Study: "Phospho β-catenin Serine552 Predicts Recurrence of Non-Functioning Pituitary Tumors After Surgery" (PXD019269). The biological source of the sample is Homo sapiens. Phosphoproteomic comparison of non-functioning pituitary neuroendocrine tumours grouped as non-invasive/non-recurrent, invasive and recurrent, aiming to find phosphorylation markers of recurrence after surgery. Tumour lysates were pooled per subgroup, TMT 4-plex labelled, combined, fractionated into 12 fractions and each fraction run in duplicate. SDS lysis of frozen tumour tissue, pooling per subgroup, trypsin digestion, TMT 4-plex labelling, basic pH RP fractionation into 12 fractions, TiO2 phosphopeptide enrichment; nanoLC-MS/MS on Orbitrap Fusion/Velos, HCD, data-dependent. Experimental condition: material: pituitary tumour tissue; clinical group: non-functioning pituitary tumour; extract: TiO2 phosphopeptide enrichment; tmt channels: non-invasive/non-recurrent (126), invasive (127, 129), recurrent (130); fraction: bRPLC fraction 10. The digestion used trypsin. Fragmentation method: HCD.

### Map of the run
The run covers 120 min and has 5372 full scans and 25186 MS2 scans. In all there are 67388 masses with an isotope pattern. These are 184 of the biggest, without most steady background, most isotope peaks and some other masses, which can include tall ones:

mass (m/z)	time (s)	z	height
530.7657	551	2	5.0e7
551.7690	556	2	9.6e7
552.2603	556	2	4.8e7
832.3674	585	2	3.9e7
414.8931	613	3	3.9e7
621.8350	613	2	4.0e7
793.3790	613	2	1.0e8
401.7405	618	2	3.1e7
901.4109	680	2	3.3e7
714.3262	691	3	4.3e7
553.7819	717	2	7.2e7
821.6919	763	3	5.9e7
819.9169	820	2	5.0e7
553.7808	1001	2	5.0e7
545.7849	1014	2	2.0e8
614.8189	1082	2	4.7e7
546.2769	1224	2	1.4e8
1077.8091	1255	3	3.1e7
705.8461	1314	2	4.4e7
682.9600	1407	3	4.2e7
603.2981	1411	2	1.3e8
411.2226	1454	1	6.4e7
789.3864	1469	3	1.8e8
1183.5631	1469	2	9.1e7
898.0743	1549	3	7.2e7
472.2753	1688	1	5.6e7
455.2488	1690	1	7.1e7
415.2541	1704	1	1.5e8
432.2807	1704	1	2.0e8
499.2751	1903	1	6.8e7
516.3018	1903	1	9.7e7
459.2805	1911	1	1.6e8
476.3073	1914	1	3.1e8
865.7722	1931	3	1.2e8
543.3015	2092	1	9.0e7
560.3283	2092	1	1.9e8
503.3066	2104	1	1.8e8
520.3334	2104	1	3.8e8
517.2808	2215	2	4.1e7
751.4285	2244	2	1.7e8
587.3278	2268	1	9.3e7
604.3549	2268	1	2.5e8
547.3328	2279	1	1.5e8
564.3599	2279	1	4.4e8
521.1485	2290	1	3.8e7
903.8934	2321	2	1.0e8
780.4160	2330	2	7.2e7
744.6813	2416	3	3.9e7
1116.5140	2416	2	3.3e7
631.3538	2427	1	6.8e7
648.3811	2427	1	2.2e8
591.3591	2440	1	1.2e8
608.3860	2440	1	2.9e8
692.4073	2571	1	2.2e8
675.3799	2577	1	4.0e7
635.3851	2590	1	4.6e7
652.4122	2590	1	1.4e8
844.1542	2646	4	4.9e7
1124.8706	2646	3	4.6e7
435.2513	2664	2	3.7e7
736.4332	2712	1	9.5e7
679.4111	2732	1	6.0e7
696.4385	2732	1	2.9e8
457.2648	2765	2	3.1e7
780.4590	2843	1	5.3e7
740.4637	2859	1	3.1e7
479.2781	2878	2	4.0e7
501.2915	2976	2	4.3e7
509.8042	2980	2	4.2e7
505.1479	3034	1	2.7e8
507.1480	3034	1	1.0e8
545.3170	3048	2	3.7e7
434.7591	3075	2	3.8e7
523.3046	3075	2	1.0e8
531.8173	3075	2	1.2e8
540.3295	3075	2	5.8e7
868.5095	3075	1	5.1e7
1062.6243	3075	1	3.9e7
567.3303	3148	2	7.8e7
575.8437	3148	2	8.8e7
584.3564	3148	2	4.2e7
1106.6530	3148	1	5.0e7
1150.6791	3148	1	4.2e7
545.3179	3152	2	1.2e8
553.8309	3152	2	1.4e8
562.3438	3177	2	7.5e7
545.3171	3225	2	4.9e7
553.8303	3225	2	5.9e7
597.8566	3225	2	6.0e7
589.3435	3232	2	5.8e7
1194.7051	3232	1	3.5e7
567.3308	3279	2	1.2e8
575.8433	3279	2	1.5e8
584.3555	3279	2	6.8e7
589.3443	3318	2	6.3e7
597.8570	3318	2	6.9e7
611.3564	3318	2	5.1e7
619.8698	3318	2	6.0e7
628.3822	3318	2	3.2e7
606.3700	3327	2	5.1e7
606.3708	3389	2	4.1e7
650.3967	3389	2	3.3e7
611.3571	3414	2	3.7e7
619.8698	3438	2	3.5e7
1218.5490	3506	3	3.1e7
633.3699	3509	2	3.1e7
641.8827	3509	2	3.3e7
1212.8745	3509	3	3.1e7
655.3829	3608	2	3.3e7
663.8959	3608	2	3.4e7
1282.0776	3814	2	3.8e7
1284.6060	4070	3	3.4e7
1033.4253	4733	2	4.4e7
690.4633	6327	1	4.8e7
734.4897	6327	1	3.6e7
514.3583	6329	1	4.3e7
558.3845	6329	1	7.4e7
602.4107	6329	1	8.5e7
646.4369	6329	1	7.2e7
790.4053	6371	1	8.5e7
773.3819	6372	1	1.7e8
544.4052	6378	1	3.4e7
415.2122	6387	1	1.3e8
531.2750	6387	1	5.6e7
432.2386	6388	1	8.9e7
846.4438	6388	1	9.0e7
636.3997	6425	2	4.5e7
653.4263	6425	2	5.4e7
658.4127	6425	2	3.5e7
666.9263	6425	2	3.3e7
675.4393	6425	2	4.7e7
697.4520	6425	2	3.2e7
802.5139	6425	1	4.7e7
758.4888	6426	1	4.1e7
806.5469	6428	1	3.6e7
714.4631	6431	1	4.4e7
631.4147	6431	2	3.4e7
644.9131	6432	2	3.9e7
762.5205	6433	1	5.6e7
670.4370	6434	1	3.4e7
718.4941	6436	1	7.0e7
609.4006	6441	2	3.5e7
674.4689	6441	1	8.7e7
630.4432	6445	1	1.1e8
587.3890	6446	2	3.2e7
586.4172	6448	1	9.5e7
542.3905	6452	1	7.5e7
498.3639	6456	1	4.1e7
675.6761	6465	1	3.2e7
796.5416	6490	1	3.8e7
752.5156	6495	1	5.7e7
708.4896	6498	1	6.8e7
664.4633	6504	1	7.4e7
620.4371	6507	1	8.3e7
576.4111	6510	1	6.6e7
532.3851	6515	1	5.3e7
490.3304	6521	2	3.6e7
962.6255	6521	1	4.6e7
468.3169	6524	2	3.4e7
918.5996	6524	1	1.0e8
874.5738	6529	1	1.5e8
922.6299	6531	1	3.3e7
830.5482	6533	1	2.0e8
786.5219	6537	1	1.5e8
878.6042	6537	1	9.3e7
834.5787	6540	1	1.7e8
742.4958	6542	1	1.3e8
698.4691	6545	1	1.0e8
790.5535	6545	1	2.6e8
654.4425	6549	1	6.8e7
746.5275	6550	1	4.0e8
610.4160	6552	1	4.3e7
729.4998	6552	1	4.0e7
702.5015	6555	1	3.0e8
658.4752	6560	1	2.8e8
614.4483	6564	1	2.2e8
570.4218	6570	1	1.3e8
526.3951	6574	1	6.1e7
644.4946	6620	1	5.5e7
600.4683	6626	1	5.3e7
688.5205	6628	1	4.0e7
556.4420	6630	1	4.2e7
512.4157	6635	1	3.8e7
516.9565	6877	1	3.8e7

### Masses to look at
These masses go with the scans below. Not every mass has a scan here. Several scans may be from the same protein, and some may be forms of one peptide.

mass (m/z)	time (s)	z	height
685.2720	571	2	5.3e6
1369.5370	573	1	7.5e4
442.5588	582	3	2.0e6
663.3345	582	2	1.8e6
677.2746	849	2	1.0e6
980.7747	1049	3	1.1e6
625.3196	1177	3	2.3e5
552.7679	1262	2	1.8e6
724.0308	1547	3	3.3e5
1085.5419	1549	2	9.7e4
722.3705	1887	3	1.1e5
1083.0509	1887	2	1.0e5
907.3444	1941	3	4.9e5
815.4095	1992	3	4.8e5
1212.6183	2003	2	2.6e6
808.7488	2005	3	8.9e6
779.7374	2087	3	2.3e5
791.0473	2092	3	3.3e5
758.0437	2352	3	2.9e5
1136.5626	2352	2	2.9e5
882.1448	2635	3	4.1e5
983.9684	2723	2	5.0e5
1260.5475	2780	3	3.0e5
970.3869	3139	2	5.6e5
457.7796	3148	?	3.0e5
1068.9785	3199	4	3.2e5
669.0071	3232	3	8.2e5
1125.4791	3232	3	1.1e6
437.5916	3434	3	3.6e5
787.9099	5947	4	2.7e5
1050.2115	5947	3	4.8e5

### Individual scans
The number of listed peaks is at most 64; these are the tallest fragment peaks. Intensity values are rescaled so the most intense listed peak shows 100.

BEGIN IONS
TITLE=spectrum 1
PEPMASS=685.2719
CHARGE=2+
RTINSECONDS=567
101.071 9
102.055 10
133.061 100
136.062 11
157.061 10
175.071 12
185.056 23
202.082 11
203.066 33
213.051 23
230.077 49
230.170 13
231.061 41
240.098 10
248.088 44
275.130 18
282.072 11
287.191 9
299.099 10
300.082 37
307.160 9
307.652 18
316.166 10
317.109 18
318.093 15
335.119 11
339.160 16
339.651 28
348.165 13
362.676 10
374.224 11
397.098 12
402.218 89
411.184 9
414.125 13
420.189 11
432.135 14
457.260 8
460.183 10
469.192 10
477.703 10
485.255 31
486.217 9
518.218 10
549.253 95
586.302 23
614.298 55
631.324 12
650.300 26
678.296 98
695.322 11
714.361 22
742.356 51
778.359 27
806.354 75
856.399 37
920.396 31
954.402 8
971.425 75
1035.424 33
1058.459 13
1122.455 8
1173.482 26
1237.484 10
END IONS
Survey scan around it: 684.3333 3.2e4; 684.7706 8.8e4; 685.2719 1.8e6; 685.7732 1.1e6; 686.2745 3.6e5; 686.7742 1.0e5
Peptide candidates: {"[TMT6plex]-GDM[Oxidation]EQNDSDN": 0.99}
Source protein: Ras GTPase-activating protein-binding protein 2 (G3BP2, Q9UN86)
Matched peaks: 133.061 (y1), 248.088 (y2), 335.119 (y3), 287.191 (b1), 402.218 (b2), 549.253 (b3), 678.296 (b4), 806.354 (b5), 920.396 (b6), 1035.424 (b7), 1122.455 (b8), 1237.484 (b9), 230.077 (y2-H2O), 231.061 (y2-NH3), 317.109 (y3-H2O), 318.093 (y3-NH3), 432.135 (y4-H2O), 485.255 (b3-CH4SO), 614.298 (b4-CH4SO), 742.356 (b5-CH4SO), 856.399 (b6-CH4SO), 971.425 (b7-CH4SO), 1058.459 (b8-CH4SO), 1173.482 (b9-CH4SO), 374.224 (a2), 650.300 (a4), 778.359 (a5), 175.071 (internal DS-CO), 185.056 (internal DS-H2O), 203.066 (internal DS), 101.071 (immonium Q), 102.055 (immonium E), 230.170 (tag ion)

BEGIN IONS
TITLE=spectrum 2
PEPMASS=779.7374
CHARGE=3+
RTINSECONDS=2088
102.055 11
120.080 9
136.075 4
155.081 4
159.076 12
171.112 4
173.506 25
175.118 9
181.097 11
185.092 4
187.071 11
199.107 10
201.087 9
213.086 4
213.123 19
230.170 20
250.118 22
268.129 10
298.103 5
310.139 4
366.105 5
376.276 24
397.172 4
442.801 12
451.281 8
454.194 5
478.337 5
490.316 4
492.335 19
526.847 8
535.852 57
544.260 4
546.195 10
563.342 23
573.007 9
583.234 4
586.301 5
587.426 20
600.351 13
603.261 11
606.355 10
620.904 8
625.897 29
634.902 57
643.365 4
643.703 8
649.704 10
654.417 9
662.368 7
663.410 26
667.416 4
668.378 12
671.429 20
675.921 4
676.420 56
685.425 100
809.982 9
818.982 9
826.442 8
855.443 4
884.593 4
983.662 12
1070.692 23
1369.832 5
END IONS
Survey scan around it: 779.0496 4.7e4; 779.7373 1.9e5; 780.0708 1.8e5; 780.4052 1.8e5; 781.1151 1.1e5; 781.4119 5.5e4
Peptide candidates: {"[TMT6plex]-K[TMT6plex]PVTVSPTTPTS[Phospho]PTEGEA": 0.70, "[TMT6plex]-K[TMT6plex]PVTVSPTTPT[Phospho]SPTEGEA": 0.10}
Source protein: Cytoplasmic dynein 1 light intermediate chain 1 (DYNC1LI1, Q9Y6G9)
Matched peaks for the leading candidate: 603.261 (y6), 587.426 (b1), 884.593 (b4), 442.801 (b4++), 983.662 (b5), 492.335 (b5++), 1070.692 (b6), 535.852 (b6++), 634.902 (b8++), 1369.832 (b9), 685.425 (b9++), 201.087 (y2-H2O), 526.847 (b6-H2O++), 625.897 (b8-H2O++), 676.420 (b9-H2O++), 818.982 (b12-H3PO4++), 159.076 (internal EG-CO), 171.112 (internal PT-CO), 181.097 (internal PT-H2O), 185.092 (internal SP), 187.071 (internal EG), 199.107 (internal PT), 366.105 (internal PTS[Phospho]), 102.055 (immonium E), 230.170 (tag ion)

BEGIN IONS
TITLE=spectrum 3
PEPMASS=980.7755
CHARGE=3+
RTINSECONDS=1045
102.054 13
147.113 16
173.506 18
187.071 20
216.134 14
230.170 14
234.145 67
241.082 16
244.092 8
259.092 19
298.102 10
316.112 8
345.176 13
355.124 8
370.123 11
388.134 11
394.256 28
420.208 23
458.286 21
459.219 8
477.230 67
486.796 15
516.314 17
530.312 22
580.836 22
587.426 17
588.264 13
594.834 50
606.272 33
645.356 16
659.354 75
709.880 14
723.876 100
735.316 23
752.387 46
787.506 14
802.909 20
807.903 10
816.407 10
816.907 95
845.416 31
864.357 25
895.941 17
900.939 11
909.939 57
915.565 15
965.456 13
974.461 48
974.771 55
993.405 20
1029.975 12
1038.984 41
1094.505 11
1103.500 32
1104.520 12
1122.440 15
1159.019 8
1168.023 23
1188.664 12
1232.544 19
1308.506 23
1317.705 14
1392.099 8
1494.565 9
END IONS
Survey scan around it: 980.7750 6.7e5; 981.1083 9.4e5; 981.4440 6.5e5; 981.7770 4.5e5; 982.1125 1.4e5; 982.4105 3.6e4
Peptide candidates: {"EEEEGGEGEEGEETK[TMT6plex]EAEEEEK[TMT6plex]": 0.30}
Source protein: Neurofilament light polypeptide (NEFL, P07196), if the peptide is right
Matched peaks: 259.092 (b2), 388.134 (b3), 895.941 (y11-H2O++), 241.082 (b2-H2O), 370.123 (b3-H2O), 102.054 (a1), 974.771 (p-H2O+++), 230.170 (tag ion)

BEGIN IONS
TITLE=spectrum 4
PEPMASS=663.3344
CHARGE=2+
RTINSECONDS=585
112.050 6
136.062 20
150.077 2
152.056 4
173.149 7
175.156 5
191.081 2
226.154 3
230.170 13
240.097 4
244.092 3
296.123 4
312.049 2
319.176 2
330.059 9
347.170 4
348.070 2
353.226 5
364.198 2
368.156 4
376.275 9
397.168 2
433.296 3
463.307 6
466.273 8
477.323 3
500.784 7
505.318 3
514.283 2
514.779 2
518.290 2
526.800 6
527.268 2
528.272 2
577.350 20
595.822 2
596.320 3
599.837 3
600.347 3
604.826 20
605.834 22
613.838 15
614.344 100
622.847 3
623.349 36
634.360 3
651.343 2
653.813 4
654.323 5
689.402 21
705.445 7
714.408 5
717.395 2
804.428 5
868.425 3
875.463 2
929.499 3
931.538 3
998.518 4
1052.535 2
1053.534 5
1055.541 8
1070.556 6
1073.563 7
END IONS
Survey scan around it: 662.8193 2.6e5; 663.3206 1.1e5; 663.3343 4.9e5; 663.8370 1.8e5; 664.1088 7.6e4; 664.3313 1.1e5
Peptide candidates: {"[TMT6plex]-S[Phospho]GSAHGSGK[TMT6plex]": 0.98}
Source protein: Transformer-2 protein homolog beta (TRA2B, P62995)
Matched peaks: 376.275 (y1), 433.296 (y2), 577.350 (y4), 714.408 (y5), 929.499 (y8), 397.168 (b1), 514.283 (b4-H3PO4), 651.343 (b5-H3PO4), 614.344 (p-H3PO4++), 654.323 (p-H2O++), 230.170 (tag ion)

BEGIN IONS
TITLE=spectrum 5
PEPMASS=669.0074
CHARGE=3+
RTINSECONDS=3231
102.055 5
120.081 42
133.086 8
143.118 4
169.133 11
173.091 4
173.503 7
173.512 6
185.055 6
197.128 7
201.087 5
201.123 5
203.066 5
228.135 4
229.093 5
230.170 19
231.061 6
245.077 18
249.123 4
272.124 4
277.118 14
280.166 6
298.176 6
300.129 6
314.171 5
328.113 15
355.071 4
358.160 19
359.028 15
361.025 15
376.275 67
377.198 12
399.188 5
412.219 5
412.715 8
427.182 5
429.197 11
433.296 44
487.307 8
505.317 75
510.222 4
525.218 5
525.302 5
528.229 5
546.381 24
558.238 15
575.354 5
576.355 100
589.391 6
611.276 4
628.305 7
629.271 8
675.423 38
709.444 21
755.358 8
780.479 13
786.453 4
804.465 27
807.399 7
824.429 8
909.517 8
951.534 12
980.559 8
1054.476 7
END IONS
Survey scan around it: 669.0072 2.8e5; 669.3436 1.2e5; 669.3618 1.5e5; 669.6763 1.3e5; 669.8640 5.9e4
Peptide candidates: {"DDPVTNLNNAFEVAEK[TMT6plex]": 0.99}
Source protein: Alpha-actinin-4 (ACTN4, O43707)
Matched peaks: 376.275 (y1), 505.317 (y2), 576.355 (y3), 675.423 (y4), 804.465 (y5), 951.534 (y6), 231.061 (b2), 328.113 (b3), 427.182 (b4), 528.229 (b5), 755.358 (b7), 1054.476 (b10), 487.307 (y2-H2O), 280.166 (y3-NH3++), 786.453 (y5-H2O), 510.222 (b5-H2O), 203.066 (a2), 399.188 (a4), 169.133 (internal PV-CO), 173.091 (internal AE-CO), 197.128 (internal PV), 201.087 (internal AE), 201.123 (internal VT), 228.135 (internal NL), 229.093 (internal NN), 249.123 (internal FE-CO), 277.118 (internal FE), 298.176 (internal PVT), 300.129 (internal NNA), 412.219 (internal PVTN), 429.197 (internal EVAE), 525.302 (internal PVTNL), 102.055 (immonium E), 120.081 (immonium F), 230.170 (tag ion)

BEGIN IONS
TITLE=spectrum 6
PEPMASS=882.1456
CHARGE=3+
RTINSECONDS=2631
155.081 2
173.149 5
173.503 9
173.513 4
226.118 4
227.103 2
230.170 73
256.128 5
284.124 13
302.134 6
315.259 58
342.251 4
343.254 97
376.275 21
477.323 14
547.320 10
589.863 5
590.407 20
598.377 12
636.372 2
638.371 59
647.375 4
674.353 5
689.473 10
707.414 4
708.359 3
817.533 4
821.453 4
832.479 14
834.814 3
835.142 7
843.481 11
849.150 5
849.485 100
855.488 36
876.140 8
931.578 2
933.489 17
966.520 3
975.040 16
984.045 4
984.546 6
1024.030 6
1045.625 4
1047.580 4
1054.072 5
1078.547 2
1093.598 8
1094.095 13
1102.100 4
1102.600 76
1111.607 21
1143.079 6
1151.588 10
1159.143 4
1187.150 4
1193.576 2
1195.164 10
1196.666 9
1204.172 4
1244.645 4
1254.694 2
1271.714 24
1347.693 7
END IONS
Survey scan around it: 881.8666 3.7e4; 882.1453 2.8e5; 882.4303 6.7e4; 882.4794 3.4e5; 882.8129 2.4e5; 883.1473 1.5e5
Peptide candidates: {"[TMT6plex]-IPGTPGAGGRLS[Phospho]PENNQVLTK[TMT6plex]": 0.99}
Source protein: Transcription initiation factor TFIID subunit 12 (TAF12, Q16514)
Matched peaks: 376.275 (y1), 477.323 (y2), 590.407 (y3), 689.473 (y4), 817.533 (y5), 931.578 (y6), 1045.625 (y7), 1271.714 (y9), 1024.030 (y17++), 1151.588 (y20++), 343.254 (b1), 598.377 (b4), 547.320 (b10++), 1254.694 (y9-NH3), 975.040 (y17-H3PO4++), 1054.072 (y19-H3PO4++), 1102.600 (y20-H3PO4++), 1143.079 (y20-NH3++), 638.371 (b12-H3PO4++), 315.259 (a1), 849.485 (p-H3PO4+++), 876.140 (p-H2O+++), 155.081 (internal PG), 226.118 (internal PGA), 227.103 (internal PE), 256.128 (internal PGT), 230.170 (tag ion)

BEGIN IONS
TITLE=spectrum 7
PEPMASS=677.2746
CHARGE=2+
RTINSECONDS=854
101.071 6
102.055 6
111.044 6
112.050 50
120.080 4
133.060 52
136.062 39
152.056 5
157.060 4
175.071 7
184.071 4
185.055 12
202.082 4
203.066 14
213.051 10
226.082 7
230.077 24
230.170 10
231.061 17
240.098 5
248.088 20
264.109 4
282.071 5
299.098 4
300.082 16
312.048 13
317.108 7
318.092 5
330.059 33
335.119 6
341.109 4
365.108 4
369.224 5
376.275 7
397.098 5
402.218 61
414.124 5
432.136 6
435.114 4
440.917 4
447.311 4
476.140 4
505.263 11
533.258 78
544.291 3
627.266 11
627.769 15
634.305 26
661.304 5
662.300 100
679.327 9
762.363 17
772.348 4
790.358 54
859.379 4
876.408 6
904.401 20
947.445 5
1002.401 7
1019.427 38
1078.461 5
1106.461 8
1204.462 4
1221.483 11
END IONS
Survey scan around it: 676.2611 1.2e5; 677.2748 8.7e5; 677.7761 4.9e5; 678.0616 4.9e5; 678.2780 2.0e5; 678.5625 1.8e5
Compared with scan 1, the neutral mass is about 15.99 Da lighter. Shared peaks include scan 1's b2, y1, y2 and y3. Shifted by that mass: that scan's b3 to 533.258, b4 to 662.300, b5 to 790.358, b6 to 904.401, b7 to 1019.427.
Peptide candidates: {"[TMT6plex]-GDMEQNDSDN": 0.99}
Source protein: Ras GTPase-activating protein-binding protein 2 (G3BP2, Q9UN86)
Matched peaks: 133.060 (y1), 248.088 (y2), 335.119 (y3), 402.218 (b2), 533.258 (b3), 662.300 (b4), 790.358 (b5), 904.401 (b6), 1019.427 (b7), 1106.461 (b8), 1221.483 (b9), 230.077 (y2-H2O), 231.061 (y2-NH3), 317.108 (y3-H2O), 318.092 (y3-NH3), 432.136 (y4-H2O), 772.348 (b5-H2O), 1002.401 (b7-NH3), 1204.462 (b9-NH3), 505.263 (a3), 634.305 (a4), 762.363 (a5), 876.408 (a6), 1078.461 (a8), 175.071 (internal DS-CO), 185.055 (internal DS-H2O), 203.066 (internal DS), 101.071 (immonium Q), 102.055 (immonium E), 230.170 (tag ion)

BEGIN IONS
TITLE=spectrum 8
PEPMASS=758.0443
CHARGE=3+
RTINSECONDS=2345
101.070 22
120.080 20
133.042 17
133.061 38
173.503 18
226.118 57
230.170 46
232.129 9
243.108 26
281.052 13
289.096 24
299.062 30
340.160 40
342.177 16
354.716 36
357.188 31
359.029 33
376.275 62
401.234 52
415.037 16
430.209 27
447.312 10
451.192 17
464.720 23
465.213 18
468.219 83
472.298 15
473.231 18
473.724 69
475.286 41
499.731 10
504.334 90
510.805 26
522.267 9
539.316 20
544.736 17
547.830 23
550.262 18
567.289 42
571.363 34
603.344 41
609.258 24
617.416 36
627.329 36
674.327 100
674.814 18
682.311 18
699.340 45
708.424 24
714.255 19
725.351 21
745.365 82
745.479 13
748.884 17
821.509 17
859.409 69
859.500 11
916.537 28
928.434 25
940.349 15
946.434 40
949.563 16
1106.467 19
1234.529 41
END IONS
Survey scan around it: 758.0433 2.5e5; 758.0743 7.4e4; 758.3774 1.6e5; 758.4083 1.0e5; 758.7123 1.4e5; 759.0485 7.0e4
Peptide candidates: {"[TMT6plex]-NTNDANSC[Carbamidomethyl]QIIIPQNQVN": 0.99}
Source protein: Rab GDP dissociation inhibitor alpha (GDI1, P31150) (or a close relative)
Matched peaks: 133.061 (y1), 232.129 (y2), 699.340 (y6), 674.327 (b4), 745.365 (b5), 859.409 (b6), 946.434 (b7), 1106.467 (b8), 1234.529 (b9), 342.177 (y3-H2O), 682.311 (y6-NH3), 928.434 (b7-H2O), 340.160 (internal PQN), 468.219 (internal PQNQ), 567.289 (internal PQNQV), 101.070 (immonium Q), 133.042 (immonium C(cam)), 230.170 (tag ion)

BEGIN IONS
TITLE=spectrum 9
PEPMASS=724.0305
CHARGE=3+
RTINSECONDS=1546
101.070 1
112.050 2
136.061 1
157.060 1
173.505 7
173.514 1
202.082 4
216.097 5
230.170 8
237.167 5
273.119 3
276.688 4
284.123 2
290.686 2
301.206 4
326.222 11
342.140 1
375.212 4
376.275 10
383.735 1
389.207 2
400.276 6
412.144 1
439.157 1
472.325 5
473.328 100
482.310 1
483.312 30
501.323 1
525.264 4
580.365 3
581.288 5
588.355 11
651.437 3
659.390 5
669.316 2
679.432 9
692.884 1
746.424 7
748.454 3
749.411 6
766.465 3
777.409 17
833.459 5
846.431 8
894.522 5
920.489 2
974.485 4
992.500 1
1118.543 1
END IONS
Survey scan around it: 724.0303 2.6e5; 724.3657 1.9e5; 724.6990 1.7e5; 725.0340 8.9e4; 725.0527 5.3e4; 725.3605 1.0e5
Peptide candidates: {"[TMT6plex]-AVT[Phospho]PVSQGSNSSSADPK[TMT6plex]": 0.99}
Source protein: B-cell CLL/lymphoma 9 protein (BCL9, O00512)
Matched peaks: 376.275 (y1), 473.328 (y2), 237.167 (y2++), 588.355 (y3), 659.390 (y4), 746.424 (y5), 833.459 (y6), 920.489 (y7), 301.206 (b1), 400.276 (b2), 581.288 (b3), 777.409 (b5), 992.500 (b7), 483.312 (b3-H3PO4), 580.365 (b4-H3PO4), 679.432 (b5-H3PO4), 766.465 (b6-H3PO4), 846.431 (b6-H2O), 894.522 (b7-H3PO4), 974.485 (b7-H2O), 1118.543 (b9-H2O), 749.411 (a5), 202.082 (internal SN), 216.097 (internal SQ), 273.119 (internal SQG), 284.123 (internal ADP), 101.070 (immonium Q), 230.170 (tag ion)

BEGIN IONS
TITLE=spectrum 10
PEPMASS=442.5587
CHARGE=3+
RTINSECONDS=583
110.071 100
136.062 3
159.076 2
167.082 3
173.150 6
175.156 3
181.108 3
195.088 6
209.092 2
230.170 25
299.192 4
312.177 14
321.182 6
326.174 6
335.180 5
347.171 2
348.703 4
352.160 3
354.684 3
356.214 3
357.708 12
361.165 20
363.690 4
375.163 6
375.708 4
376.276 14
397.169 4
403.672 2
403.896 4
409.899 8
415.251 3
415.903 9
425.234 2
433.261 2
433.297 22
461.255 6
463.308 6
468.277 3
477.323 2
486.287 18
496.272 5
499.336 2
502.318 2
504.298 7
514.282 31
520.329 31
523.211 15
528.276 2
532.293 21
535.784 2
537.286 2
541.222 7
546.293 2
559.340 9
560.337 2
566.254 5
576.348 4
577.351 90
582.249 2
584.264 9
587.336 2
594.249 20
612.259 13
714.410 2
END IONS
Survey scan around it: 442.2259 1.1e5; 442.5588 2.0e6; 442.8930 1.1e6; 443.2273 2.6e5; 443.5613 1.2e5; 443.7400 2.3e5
The same neutral mass as scan 4, at another charge and at about the same time. The peaks in common include scan 4's b1, y1, y2, y4 and y5.
Peptide candidates: {"[TMT6plex]-S[Phospho]GSAHGSGK[TMT6plex]": 0.99}
Source protein: Transformer-2 protein homolog beta (TRA2B, P62995)
Matched peaks: 376.276 (y1), 433.297 (y2), 520.329 (y3), 577.351 (y4), 714.410 (y5), 357.708 (y5++), 397.169 (b1), 541.222 (b3), 612.259 (b4), 375.163 (b5++), 403.672 (b6++), 502.318 (y3-H2O), 559.340 (y4-H2O), 348.703 (y5-H2O++), 356.214 (b2-H3PO4), 523.211 (b3-H2O), 514.282 (b4-H3PO4), 594.249 (b4-H2O), 326.174 (b5-H3PO4++), 354.684 (b6-H3PO4++), 584.264 (a4), 409.899 (p-H3PO4+++), 159.076 (internal SA), 195.088 (internal HG), 110.071 (immonium H), 230.170 (tag ion)

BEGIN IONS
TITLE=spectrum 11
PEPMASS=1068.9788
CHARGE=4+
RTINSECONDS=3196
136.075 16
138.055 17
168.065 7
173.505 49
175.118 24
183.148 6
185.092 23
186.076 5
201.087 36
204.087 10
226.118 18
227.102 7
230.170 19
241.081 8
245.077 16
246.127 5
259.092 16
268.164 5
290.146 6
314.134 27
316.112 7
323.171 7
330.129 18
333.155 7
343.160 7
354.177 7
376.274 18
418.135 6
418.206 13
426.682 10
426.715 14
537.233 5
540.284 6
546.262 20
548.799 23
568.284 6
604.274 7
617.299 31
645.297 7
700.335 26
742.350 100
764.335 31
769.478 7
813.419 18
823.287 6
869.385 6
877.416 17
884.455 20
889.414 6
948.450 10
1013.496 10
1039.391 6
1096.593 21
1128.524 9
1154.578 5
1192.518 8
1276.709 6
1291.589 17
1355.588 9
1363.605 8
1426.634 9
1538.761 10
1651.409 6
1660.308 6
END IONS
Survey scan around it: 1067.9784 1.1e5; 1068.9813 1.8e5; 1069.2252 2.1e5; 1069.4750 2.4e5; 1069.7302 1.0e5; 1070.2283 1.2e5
Peptide candidates: {"[Acetyl]-AAEEPQQQK[TMT6plex]QEPLGS[Phospho]DSEGVNC[Carbamidomethyl]LAYDEAIM[Oxidation]AQQDR": 0.45, "[Acetyl]-AAEEPQQQK[TMT6plex]QEPLGSDS[Phospho]EGVNC[Carbamidomethyl]LAYDEAIM[Oxidation]AQQDR": 0.45}
Source protein: Ubiquitin thioesterase OTUB1 (OTUB1, Q96FW1)
Matched peaks for the leading candidate: 175.118 (y1), 290.146 (y2), 418.206 (y3), 546.262 (y4), 617.299 (y5), 764.335 (y6), 877.416 (y7), 948.450 (y8), 1192.518 (y10), 1355.588 (y11), 1426.634 (y12), 1363.605 (y33+++), 185.092 (b2), 314.134 (b3), 1538.761 (b11), 700.335 (y6-CH4SO), 813.419 (y7-CH4SO), 884.455 (y8-CH4SO), 1013.496 (y9-CH4SO), 1128.524 (y10-CH4SO), 1291.589 (y11-CH4SO), 268.164 (internal PLG), 316.112 (internal DEA), 330.129 (internal AEE), 354.177 (internal PQQ), 136.075 (immonium Y), 230.170 (tag ion)

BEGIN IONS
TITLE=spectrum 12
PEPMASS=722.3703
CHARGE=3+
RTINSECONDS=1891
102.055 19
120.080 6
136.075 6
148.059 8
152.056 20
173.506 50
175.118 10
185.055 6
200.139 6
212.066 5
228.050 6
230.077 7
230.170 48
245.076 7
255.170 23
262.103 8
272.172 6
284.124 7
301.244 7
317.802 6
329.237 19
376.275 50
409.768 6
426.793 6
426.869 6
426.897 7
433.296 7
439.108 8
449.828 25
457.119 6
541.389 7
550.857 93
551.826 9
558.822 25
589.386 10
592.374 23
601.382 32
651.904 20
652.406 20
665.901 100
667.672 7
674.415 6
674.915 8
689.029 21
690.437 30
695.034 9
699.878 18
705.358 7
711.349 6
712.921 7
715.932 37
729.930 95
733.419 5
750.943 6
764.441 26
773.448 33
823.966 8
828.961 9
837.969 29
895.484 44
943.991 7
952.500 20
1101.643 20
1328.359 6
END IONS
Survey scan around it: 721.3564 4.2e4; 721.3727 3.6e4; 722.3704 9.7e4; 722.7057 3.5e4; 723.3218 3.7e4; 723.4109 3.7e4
Peptide candidates: {"[TMT6plex]-VVLK[TMT6plex]SDTEQSEDNNE": 0.99}
Source protein: Ankyrin-2 (ANK2, Q01484)
Matched peaks: 148.059 (y1), 262.103 (y2), 329.237 (b1), 541.389 (b3), 449.828 (b4++), 550.857 (b6++), 601.382 (b7++), 665.901 (b8++), 729.930 (b9++), 773.448 (b10++), 837.969 (b11++), 895.484 (b12++), 952.500 (b13++), 245.076 (y2-NH3), 592.374 (b7-H2O++), 764.441 (b10-H2O++), 828.961 (b11-H2O++), 943.991 (b13-NH3++), 301.244 (a1), 230.077 (internal DN), 102.055 (immonium E), 230.170 (tag ion)

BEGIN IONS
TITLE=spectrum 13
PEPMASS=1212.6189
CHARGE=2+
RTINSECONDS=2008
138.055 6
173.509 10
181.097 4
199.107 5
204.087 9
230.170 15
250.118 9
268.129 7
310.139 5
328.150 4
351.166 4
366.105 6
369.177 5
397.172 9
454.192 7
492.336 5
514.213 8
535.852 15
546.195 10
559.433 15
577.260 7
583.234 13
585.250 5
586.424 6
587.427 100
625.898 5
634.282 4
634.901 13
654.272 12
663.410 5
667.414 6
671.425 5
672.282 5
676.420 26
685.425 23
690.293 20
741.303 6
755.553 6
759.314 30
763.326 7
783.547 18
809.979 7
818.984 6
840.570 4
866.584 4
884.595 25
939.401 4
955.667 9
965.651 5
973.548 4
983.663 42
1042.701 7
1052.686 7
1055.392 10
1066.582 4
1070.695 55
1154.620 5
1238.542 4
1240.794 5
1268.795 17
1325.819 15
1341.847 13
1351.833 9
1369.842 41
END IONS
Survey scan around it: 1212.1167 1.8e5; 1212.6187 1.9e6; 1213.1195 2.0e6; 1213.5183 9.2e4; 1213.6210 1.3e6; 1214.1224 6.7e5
Peptide candidates: {"[TMT6plex]-K[TMT6plex]PVTVSPTTPTS[Phospho]PTEGEAS": 0.95}
Source protein: Cytoplasmic dynein 1 light intermediate chain 1 (DYNC1LI1, Q9Y6G9)
Matched peaks: 690.293 (y7), 1055.392 (y10), 587.427 (b1), 783.547 (b3), 884.595 (b4), 983.663 (b5), 1070.695 (b6), 1268.795 (b8), 1369.842 (b9), 685.425 (b9++), 672.282 (y7-H2O), 759.314 (y8-H3PO4), 866.584 (b4-H2O), 965.651 (b5-H2O), 1052.686 (b6-H2O), 1351.833 (b9-H2O), 676.420 (b9-H2O++), 818.984 (b12-H3PO4++), 559.433 (a1), 755.553 (a3), 955.667 (a5), 1042.701 (a6), 1240.794 (a8), 1341.847 (a9), 181.097 (internal PT-H2O), 199.107 (internal PT), 310.139 (internal PTE-H2O), 328.150 (internal PTE), 366.105 (internal PTS[Phospho]), 514.213 (internal PTEGE), 585.250 (internal PTEGEA), 230.170 (tag ion)

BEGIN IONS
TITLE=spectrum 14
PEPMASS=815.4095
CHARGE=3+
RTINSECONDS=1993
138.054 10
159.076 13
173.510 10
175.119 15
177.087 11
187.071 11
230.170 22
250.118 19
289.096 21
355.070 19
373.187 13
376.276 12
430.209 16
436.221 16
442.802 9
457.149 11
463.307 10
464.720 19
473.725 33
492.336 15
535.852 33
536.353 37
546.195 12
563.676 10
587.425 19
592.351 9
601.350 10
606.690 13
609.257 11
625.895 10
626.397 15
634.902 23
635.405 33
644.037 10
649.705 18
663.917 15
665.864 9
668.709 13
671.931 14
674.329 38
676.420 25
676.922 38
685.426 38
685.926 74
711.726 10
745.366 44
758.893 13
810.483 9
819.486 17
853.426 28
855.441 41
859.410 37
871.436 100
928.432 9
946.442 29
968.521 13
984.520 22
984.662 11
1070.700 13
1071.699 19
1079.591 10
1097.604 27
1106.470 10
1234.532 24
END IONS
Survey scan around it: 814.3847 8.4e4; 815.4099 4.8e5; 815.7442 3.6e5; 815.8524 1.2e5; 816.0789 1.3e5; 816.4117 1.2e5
Relative to scan 8, this peptide measures about 172.10 Da heavier. Shared peaks include that scan's b4, b5, b6, b7, b8 and b9. Moved by the same mass: that scan's y6 to 871.436 (y7 here).
Peptide candidates: {"[TMT6plex]-NTNDANSC[Carbamidomethyl]QIIIP[Oxidation]QNQVNR": 0.65}
Source protein: Rab GDP dissociation inhibitor alpha (GDI1, P31150) (or a close relative), if the peptide is right
Matched peaks: 175.119 (y1), 871.436 (y7), 436.221 (y7++), 984.520 (y8), 1097.604 (y9), 674.329 (b4), 745.366 (b5), 859.410 (b6), 946.442 (b7), 1106.470 (b8), 1234.532 (b9), 928.432 (b7-H2O), 230.170 (tag ion)

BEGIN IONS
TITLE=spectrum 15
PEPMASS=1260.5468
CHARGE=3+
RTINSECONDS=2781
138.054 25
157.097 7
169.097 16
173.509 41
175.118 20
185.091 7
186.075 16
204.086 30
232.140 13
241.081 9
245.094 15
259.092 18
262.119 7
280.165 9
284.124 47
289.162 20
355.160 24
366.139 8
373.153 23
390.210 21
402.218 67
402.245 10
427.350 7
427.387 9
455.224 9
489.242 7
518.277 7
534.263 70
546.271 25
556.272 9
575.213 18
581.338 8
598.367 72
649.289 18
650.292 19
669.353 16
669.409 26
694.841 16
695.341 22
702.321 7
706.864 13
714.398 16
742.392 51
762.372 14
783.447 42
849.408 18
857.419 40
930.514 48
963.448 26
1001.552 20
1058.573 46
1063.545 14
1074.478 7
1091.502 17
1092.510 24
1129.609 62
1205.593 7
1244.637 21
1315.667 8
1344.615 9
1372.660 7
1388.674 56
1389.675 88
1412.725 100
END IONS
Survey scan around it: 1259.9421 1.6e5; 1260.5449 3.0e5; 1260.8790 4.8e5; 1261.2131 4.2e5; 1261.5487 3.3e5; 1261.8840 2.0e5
Peptide candidates: {"GVNFAEEPM[Oxidation]QSDSEDGEEEEAAPADAGAFNAPVINR": 0.75, "GVNFAEEP[Oxidation]MQSDSEDGEEEEAAPADAGAFNAPVINR": 0.15}
Source protein: cAMP-dependent protein kinase type II-beta regulatory subunit (PRKAR2B, P31323)
Matched peaks for the leading candidate: 175.118 (y1), 289.162 (y2), 402.245 (y3), 598.367 (y5), 669.409 (y6), 783.447 (y7), 930.514 (y8), 1001.552 (y9), 1058.573 (y10), 1129.609 (y11), 1244.637 (y12), 1315.667 (y13), 1412.725 (y14), 706.864 (y14++), 742.392 (y15++), 157.097 (b2), 489.242 (b5), 581.338 (y5-NH3), 284.124 (internal PAD), 355.160 (internal APAD), 373.153 (internal PM[Oxidation]Q), 575.213 (internal PM[Oxidation]QSD)

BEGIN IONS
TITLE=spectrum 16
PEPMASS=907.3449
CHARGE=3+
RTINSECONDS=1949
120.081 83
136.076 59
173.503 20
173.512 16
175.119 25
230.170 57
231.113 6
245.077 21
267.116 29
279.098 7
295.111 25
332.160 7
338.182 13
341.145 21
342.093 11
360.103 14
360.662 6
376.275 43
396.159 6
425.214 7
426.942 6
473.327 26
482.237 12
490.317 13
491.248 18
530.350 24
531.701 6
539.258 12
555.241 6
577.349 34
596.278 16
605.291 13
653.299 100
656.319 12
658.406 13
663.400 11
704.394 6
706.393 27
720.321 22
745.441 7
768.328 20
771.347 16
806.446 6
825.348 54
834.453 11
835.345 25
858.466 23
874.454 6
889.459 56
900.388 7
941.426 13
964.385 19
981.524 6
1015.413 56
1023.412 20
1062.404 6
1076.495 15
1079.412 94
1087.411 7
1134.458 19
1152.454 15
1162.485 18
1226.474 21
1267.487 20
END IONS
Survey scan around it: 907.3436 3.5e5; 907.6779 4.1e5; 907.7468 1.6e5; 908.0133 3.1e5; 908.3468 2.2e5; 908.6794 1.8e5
Peptide candidates: {"[TMT6plex]-GGM[Oxidation]NDDEDFYDEDM[Oxidation]GDGGGGSYR": 0.99}
Source protein: Zinc finger CCCH domain-containing protein 4 (ZC3H4, Q9UPT8)
Matched peaks: 175.119 (y1), 338.182 (y2), 425.214 (y3), 482.237 (y4), 539.258 (y5), 596.278 (y6), 653.299 (y7), 768.328 (y8), 825.348 (y9), 1087.411 (y11), 491.248 (b3), 605.291 (b4), 720.321 (b5), 835.345 (b6), 964.385 (b7), 1079.412 (b8), 1226.474 (b9), 1023.412 (y11-CH4SO), 1152.454 (y12-CH4SO), 1267.487 (y13-CH4SO), 656.319 (b5-CH4SO), 771.347 (b6-CH4SO), 900.388 (b7-CH4SO), 1015.413 (b8-CH4SO), 1162.485 (b9-CH4SO), 245.077 (internal DE), 279.098 (internal YD), 342.093 (internal DDE-H2O), 360.103 (internal DDE), 120.081 (immonium F), 136.076 (immonium Y), 230.170 (tag ion)

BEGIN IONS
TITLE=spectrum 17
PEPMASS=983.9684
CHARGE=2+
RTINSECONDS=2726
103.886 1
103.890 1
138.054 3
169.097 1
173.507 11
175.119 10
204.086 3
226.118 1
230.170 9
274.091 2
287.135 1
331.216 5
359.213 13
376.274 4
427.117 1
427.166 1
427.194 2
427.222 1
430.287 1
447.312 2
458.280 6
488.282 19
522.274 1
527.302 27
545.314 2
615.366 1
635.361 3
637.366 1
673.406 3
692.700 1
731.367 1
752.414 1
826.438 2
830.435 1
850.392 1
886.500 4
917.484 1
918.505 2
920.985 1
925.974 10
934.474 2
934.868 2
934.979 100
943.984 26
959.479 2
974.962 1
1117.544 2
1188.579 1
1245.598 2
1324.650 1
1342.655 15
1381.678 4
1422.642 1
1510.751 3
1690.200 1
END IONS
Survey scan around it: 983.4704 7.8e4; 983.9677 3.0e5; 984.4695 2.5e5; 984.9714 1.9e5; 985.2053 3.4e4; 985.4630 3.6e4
Peptide candidates: {"[TMT6plex]-EVS[Phospho]PGAGTEVQDALER": 0.99}
Source protein: NAD(+) hydrolase SARM1 (SARM1, Q6SZW1)
Matched peaks: 175.119 (y1), 488.282 (y4), 731.367 (y6), 830.435 (y7), 959.479 (y8), 1117.544 (y10), 1188.579 (y11), 1245.598 (y12), 1342.655 (y13), 359.213 (b1), 458.280 (b2), 850.392 (b6), 287.135 (y2-NH3), 1324.650 (y13-H2O), 1510.751 (y15-H3PO4), 527.302 (b3-H3PO4), 752.414 (b6-H3PO4), 1381.678 (b12-H3PO4), 331.216 (a1), 430.287 (a2), 934.979 (p-H3PO4++), 974.962 (p-H2O++), 226.118 (internal PGA), 230.170 (tag ion)

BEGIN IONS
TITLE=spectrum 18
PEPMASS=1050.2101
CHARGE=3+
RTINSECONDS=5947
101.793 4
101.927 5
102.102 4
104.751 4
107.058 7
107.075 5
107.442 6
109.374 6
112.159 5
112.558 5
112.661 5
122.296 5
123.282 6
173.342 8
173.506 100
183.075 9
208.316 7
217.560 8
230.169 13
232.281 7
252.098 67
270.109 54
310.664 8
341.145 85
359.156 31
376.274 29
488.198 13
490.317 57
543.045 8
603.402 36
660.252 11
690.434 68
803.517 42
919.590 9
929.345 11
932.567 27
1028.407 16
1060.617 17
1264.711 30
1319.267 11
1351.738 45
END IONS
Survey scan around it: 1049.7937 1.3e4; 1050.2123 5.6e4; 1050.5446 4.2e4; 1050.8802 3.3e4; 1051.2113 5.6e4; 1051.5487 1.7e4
Peptide candidates: {"[Acetyl]-ASSAEGDEGTVVALAGVLQSGFQELSLNK[TMT6plex]": 0.90}
Source protein: Lysophospholipid acyltransferase 5 (LPCAT3, Q6P1A2)
Matched peaks: 376.274 (y1), 490.317 (y2), 603.402 (y3), 690.434 (y4), 803.517 (y5), 932.567 (y6), 1060.617 (y7), 1264.711 (y9), 1351.738 (y10), 359.156 (b4), 488.198 (b5), 660.252 (b7), 183.075 (b2-H2O), 270.109 (b3-H2O), 341.145 (b4-H2O), 929.345 (b10-H2O), 1028.407 (b11-H2O), 230.169 (tag ion)

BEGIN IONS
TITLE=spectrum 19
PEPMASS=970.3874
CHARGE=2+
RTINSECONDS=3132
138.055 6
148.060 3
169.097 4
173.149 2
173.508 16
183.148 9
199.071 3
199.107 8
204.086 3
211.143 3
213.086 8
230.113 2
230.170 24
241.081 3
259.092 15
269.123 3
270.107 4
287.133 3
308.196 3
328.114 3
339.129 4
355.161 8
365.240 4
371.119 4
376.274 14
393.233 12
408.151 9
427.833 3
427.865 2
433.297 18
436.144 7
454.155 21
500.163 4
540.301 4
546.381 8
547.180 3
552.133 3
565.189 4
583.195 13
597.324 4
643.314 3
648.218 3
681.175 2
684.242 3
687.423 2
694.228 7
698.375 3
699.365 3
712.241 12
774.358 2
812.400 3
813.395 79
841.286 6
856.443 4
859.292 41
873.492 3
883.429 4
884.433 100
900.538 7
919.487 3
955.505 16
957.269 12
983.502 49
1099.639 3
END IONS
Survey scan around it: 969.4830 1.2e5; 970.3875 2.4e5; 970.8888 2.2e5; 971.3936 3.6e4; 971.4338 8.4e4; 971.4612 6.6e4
Peptide candidates: {"[TMT6plex]-YFGTDAVPDGS[Phospho]DEEE": 0.99}
Source protein: Uridine-cytidine kinase-like 1 (UCKL1, Q9NWZ5)
Matched peaks: 148.060 (y1), 957.269 (y8), 393.233 (b1), 540.301 (b2), 597.324 (b3), 698.375 (b4), 813.395 (b5), 884.433 (b6), 983.502 (b7), 259.092 (y2-H2O), 859.292 (y8-H3PO4), 365.240 (a1), 856.443 (a6), 955.505 (a7), 213.086 (internal PD), 270.107 (internal PDG), 552.133 (internal PDGS[Phospho]D), 681.175 (internal PDGS[Phospho]DE), 230.170 (tag ion)

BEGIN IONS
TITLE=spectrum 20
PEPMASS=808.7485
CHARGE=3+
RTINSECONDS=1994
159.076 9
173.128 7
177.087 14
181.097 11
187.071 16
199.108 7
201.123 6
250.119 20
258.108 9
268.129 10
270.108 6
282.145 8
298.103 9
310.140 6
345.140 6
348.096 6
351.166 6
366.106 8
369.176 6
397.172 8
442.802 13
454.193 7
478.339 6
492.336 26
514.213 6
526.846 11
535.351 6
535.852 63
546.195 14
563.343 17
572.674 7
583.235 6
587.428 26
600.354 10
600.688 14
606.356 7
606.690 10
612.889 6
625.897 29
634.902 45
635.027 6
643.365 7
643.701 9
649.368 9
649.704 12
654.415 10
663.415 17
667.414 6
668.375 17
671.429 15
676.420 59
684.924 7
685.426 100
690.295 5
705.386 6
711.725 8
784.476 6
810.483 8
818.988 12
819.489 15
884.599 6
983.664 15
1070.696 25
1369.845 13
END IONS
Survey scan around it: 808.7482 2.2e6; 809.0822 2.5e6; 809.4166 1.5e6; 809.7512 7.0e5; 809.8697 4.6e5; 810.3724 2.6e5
Same neutral mass as scan 13, in a different charge state and at about the same time. The peaks in common include scan 13's b1, b4, b5, b6, b9, b9++ and y7.
Peptide candidates: {"[TMT6plex]-K[TMT6plex]PVTVSPTTPTS[Phospho]PTEGEAS": 0.95}
Source protein: Cytoplasmic dynein 1 light intermediate chain 1 (DYNC1LI1, Q9Y6G9)
Matched peaks: 177.087 (y2), 690.295 (y7), 587.428 (b1), 884.599 (b4), 442.802 (b4++), 983.664 (b5), 492.336 (b5++), 1070.696 (b6), 535.852 (b6++), 634.902 (b8++), 1369.845 (b9), 685.426 (b9++), 784.476 (b11++), 159.076 (y2-H2O), 345.140 (y4-H2O), 526.846 (b6-H2O++), 625.897 (b8-H2O++), 676.420 (b9-H2O++), 818.988 (b12-H3PO4++), 173.128 (internal VT-CO), 181.097 (internal PT-H2O), 187.071 (internal EG), 199.108 (internal PT), 201.123 (internal VT), 258.108 (internal GEA), 348.096 (internal PTS[Phospho]-H2O), 366.106 (internal PTS[Phospho]), 514.213 (internal PTEGE), 819.489 (b12-H3PO4++ isotope)

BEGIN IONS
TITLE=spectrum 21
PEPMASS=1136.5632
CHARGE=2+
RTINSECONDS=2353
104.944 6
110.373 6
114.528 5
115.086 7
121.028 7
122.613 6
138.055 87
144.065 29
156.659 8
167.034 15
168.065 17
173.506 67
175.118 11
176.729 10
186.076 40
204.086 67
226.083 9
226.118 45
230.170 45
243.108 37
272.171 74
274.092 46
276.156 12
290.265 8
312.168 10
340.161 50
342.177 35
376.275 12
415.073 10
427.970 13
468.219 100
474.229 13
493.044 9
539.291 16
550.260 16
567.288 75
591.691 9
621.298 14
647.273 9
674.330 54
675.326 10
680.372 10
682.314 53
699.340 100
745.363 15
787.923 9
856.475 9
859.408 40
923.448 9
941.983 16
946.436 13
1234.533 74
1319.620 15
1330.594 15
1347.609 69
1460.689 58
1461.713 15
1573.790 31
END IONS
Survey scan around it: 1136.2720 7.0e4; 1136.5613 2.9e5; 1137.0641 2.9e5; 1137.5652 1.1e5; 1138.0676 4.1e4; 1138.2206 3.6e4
Same neutral mass as scan 8, in a different charge state and at about the same time. The peaks in common include scan 8's b4, b5, b6, b7, b9 and y6.
Peptide candidates: {"[TMT6plex]-NTNDANSC[Carbamidomethyl]QIIIPQNQVN": 0.99}
Source protein: Rab GDP dissociation inhibitor alpha (GDI1, P31150) (or a close relative)
Matched peaks: 474.229 (y4), 699.340 (y6), 674.330 (b4), 745.363 (b5), 859.408 (b6), 946.436 (b7), 1234.533 (b9), 1347.609 (b10), 1460.689 (b11), 1573.790 (b12), 342.177 (y3-H2O), 682.314 (y6-NH3), 1330.594 (b10-NH3), 1319.620 (a10), 340.161 (internal PQN), 468.219 (internal PQNQ), 567.288 (internal PQNQV), 230.170 (tag ion)

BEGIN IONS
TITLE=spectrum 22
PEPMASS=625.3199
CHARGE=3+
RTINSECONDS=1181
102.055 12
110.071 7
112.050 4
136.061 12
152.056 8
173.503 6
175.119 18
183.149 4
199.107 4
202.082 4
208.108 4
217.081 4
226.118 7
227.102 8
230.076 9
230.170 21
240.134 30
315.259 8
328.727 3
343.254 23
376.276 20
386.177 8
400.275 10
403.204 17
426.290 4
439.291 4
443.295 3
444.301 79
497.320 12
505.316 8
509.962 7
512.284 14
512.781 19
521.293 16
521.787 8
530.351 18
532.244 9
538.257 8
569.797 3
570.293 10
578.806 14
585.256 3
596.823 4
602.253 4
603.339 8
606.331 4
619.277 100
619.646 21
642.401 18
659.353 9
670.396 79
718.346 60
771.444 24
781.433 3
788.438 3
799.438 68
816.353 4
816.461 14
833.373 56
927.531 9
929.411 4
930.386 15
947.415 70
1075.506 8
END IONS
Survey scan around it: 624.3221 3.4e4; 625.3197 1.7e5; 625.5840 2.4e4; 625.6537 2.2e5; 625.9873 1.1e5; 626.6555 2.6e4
Peptide candidates: {"LTPEEK[TMT6plex]NDVSENNR": 0.99}
Source protein: M-phase phosphoprotein 8 (MPHOSPH8, Q99549)
Matched peaks: 175.119 (y1), 403.204 (y3), 532.244 (y4), 619.277 (y5), 718.346 (y6), 833.373 (y7), 947.415 (y8), 927.531 (b6), 521.293 (b7++), 578.806 (b8++), 386.177 (y3-NH3), 602.253 (y5-NH3), 816.353 (y7-NH3), 929.411 (y8-H2O), 930.386 (y8-NH3), 512.284 (b7-H2O++), 512.781 (b7-NH3++), 569.797 (b8-H2O++), 570.293 (b8-NH3++), 619.646 (p-NH3+++), 199.107 (internal TP), 202.082 (internal ND-CO), 217.081 (internal SE), 227.102 (internal PE), 230.076 (internal ND), 102.055 (immonium E), 230.170 (tag ion)

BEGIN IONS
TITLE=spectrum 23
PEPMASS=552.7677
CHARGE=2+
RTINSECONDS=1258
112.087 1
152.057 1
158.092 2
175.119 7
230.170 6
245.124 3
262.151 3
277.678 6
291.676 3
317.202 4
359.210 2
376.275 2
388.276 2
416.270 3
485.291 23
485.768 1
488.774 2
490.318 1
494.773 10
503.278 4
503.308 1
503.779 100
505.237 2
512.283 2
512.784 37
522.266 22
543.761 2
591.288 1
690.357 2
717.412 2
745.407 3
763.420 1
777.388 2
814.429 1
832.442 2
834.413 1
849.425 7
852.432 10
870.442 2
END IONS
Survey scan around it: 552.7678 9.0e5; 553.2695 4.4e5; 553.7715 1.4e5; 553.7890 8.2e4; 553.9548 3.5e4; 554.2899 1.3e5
Peptide candidates: {"[TMT6plex]-SVS[Phospho]PYSR": 0.99}
Source protein: Cyclin-dependent kinase 12 (CDK12, Q9NYV4)
Matched peaks: 175.119 (y1), 262.151 (y2), 522.266 (y4), 317.202 (b1), 416.270 (b2), 158.092 (y1-NH3), 245.124 (y2-NH3), 505.237 (y4-NH3), 591.288 (y5-H3PO4), 690.357 (y6-H3PO4), 485.291 (b3-H3PO4), 745.407 (b5-H3PO4), 832.442 (b6-H3PO4), 388.276 (a2), 503.779 (p-H3PO4++), 543.761 (p-H2O++), 112.087 (immonium R-NH3), 230.170 (tag ion)

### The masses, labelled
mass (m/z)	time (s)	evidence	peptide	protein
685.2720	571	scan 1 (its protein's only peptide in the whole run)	[TMT6plex]-GDM[Oxidation]EQNDSDN	G3BP2 (rests on one peptide)
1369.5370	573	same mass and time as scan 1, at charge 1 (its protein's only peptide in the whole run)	[TMT6plex]-GDM[Oxidation]EQNDSDN	G3BP2 (rests on one peptide)
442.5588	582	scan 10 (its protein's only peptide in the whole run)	[TMT6plex]-S[Phospho]GSAHGSGK[TMT6plex]	TRA2B (rests on one peptide)
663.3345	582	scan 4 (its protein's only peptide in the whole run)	[TMT6plex]-S[Phospho]GSAHGSGK[TMT6plex]	TRA2B (rests on one peptide)
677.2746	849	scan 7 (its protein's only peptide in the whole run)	[TMT6plex]-GDMEQNDSDN	G3BP2 (rests on one peptide)
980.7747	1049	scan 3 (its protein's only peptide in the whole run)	EEEEGGEGEEGEETK[TMT6plex]EAEEEEK[TMT6plex] (only a guess)	NEFL, if the peptide is right (rests on one peptide)
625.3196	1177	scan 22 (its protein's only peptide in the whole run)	LTPEEK[TMT6plex]NDVSENNR	MPHOSPH8 (rests on one peptide)
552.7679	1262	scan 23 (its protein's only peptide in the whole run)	[TMT6plex]-SVS[Phospho]PYSR	CDK12 (rests on one peptide)
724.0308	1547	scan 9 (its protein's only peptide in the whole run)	[TMT6plex]-AVT[Phospho]PVSQGSNSSSADPK[TMT6plex]	BCL9 (rests on one peptide)
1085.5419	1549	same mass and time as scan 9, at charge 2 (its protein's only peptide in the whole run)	[TMT6plex]-AVT[Phospho]PVSQGSNSSSADPK[TMT6plex]	BCL9 (rests on one peptide)
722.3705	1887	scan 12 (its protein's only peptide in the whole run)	[TMT6plex]-VVLK[TMT6plex]SDTEQSEDNNE	ANK2 (rests on one peptide)
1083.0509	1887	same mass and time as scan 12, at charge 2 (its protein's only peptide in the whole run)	[TMT6plex]-VVLK[TMT6plex]SDTEQSEDNNE	ANK2 (rests on one peptide)
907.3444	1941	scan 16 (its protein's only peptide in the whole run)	[TMT6plex]-GGM[Oxidation]NDDEDFYDEDM[Oxidation]GDGGGGSYR	ZC3H4 (rests on one peptide)
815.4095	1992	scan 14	[TMT6plex]-NTNDANSC[Carbamidomethyl]QIIIP[Oxidation]QNQVNR (uncertain)	GDI1 (or a close relative), if the peptide is right
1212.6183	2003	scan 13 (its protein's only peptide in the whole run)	[TMT6plex]-K[TMT6plex]PVTVSPTTPTS[Phospho]PTEGEAS	DYNC1LI1 (rests on one peptide)
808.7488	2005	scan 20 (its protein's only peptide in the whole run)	[TMT6plex]-K[TMT6plex]PVTVSPTTPTS[Phospho]PTEGEAS	DYNC1LI1 (rests on one peptide)
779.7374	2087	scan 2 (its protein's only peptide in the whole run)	[TMT6plex]-K[TMT6plex]PVTVSPTTPTS[Phospho]PTEGEA (site uncertain)	DYNC1LI1 (rests on one peptide)
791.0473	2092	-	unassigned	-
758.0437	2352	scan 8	[TMT6plex]-NTNDANSC[Carbamidomethyl]QIIIPQNQVN	GDI1 (or a close relative)
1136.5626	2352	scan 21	[TMT6plex]-NTNDANSC[Carbamidomethyl]QIIIPQNQVN	GDI1 (or a close relative)
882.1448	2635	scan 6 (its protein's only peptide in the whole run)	[TMT6plex]-IPGTPGAGGRLS[Phospho]PENNQVLTK[TMT6plex]	TAF12 (rests on one peptide)
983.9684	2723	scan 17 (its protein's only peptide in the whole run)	[TMT6plex]-EVS[Phospho]PGAGTEVQDALER	SARM1 (rests on one peptide)
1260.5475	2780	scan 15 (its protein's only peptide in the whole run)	GVNFAEEPM[Oxidation]QSDSEDGEEEEAAPADAGAFNAPVINR (site uncertain)	PRKAR2B (rests on one peptide)
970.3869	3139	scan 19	[TMT6plex]-YFGTDAVPDGS[Phospho]DEEE	UCKL1
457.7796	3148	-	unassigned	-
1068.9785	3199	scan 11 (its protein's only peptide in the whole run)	[Acetyl]-AAEEPQQQK[TMT6plex]QEPLGS[Phospho]DSEGVNC[Carbamidomethyl]LAYDEAIM[Oxidation]AQQDR (site uncertain)	OTUB1 (rests on one peptide)
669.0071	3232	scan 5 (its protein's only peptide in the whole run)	DDPVTNLNNAFEVAEK[TMT6plex]	ACTN4 (rests on one peptide)
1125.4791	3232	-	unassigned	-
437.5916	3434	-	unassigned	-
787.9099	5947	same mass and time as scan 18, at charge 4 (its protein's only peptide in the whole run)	[Acetyl]-ASSAEGDEGTVVALAGVLQSGFQELSLNK[TMT6plex]	LPCAT3 (rests on one peptide)
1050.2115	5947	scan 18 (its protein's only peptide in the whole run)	[Acetyl]-ASSAEGDEGTVVALAGVLQSGFQELSLNK[TMT6plex]	LPCAT3 (rests on one peptide)

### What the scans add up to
- Scans 2, 13 and 20: 2 peptides of Cytoplasmic dynein 1 light intermediate chain 1 (DYNC1LI1, Q9Y6G9). These scans cover residues 505-523 of its 523 residues.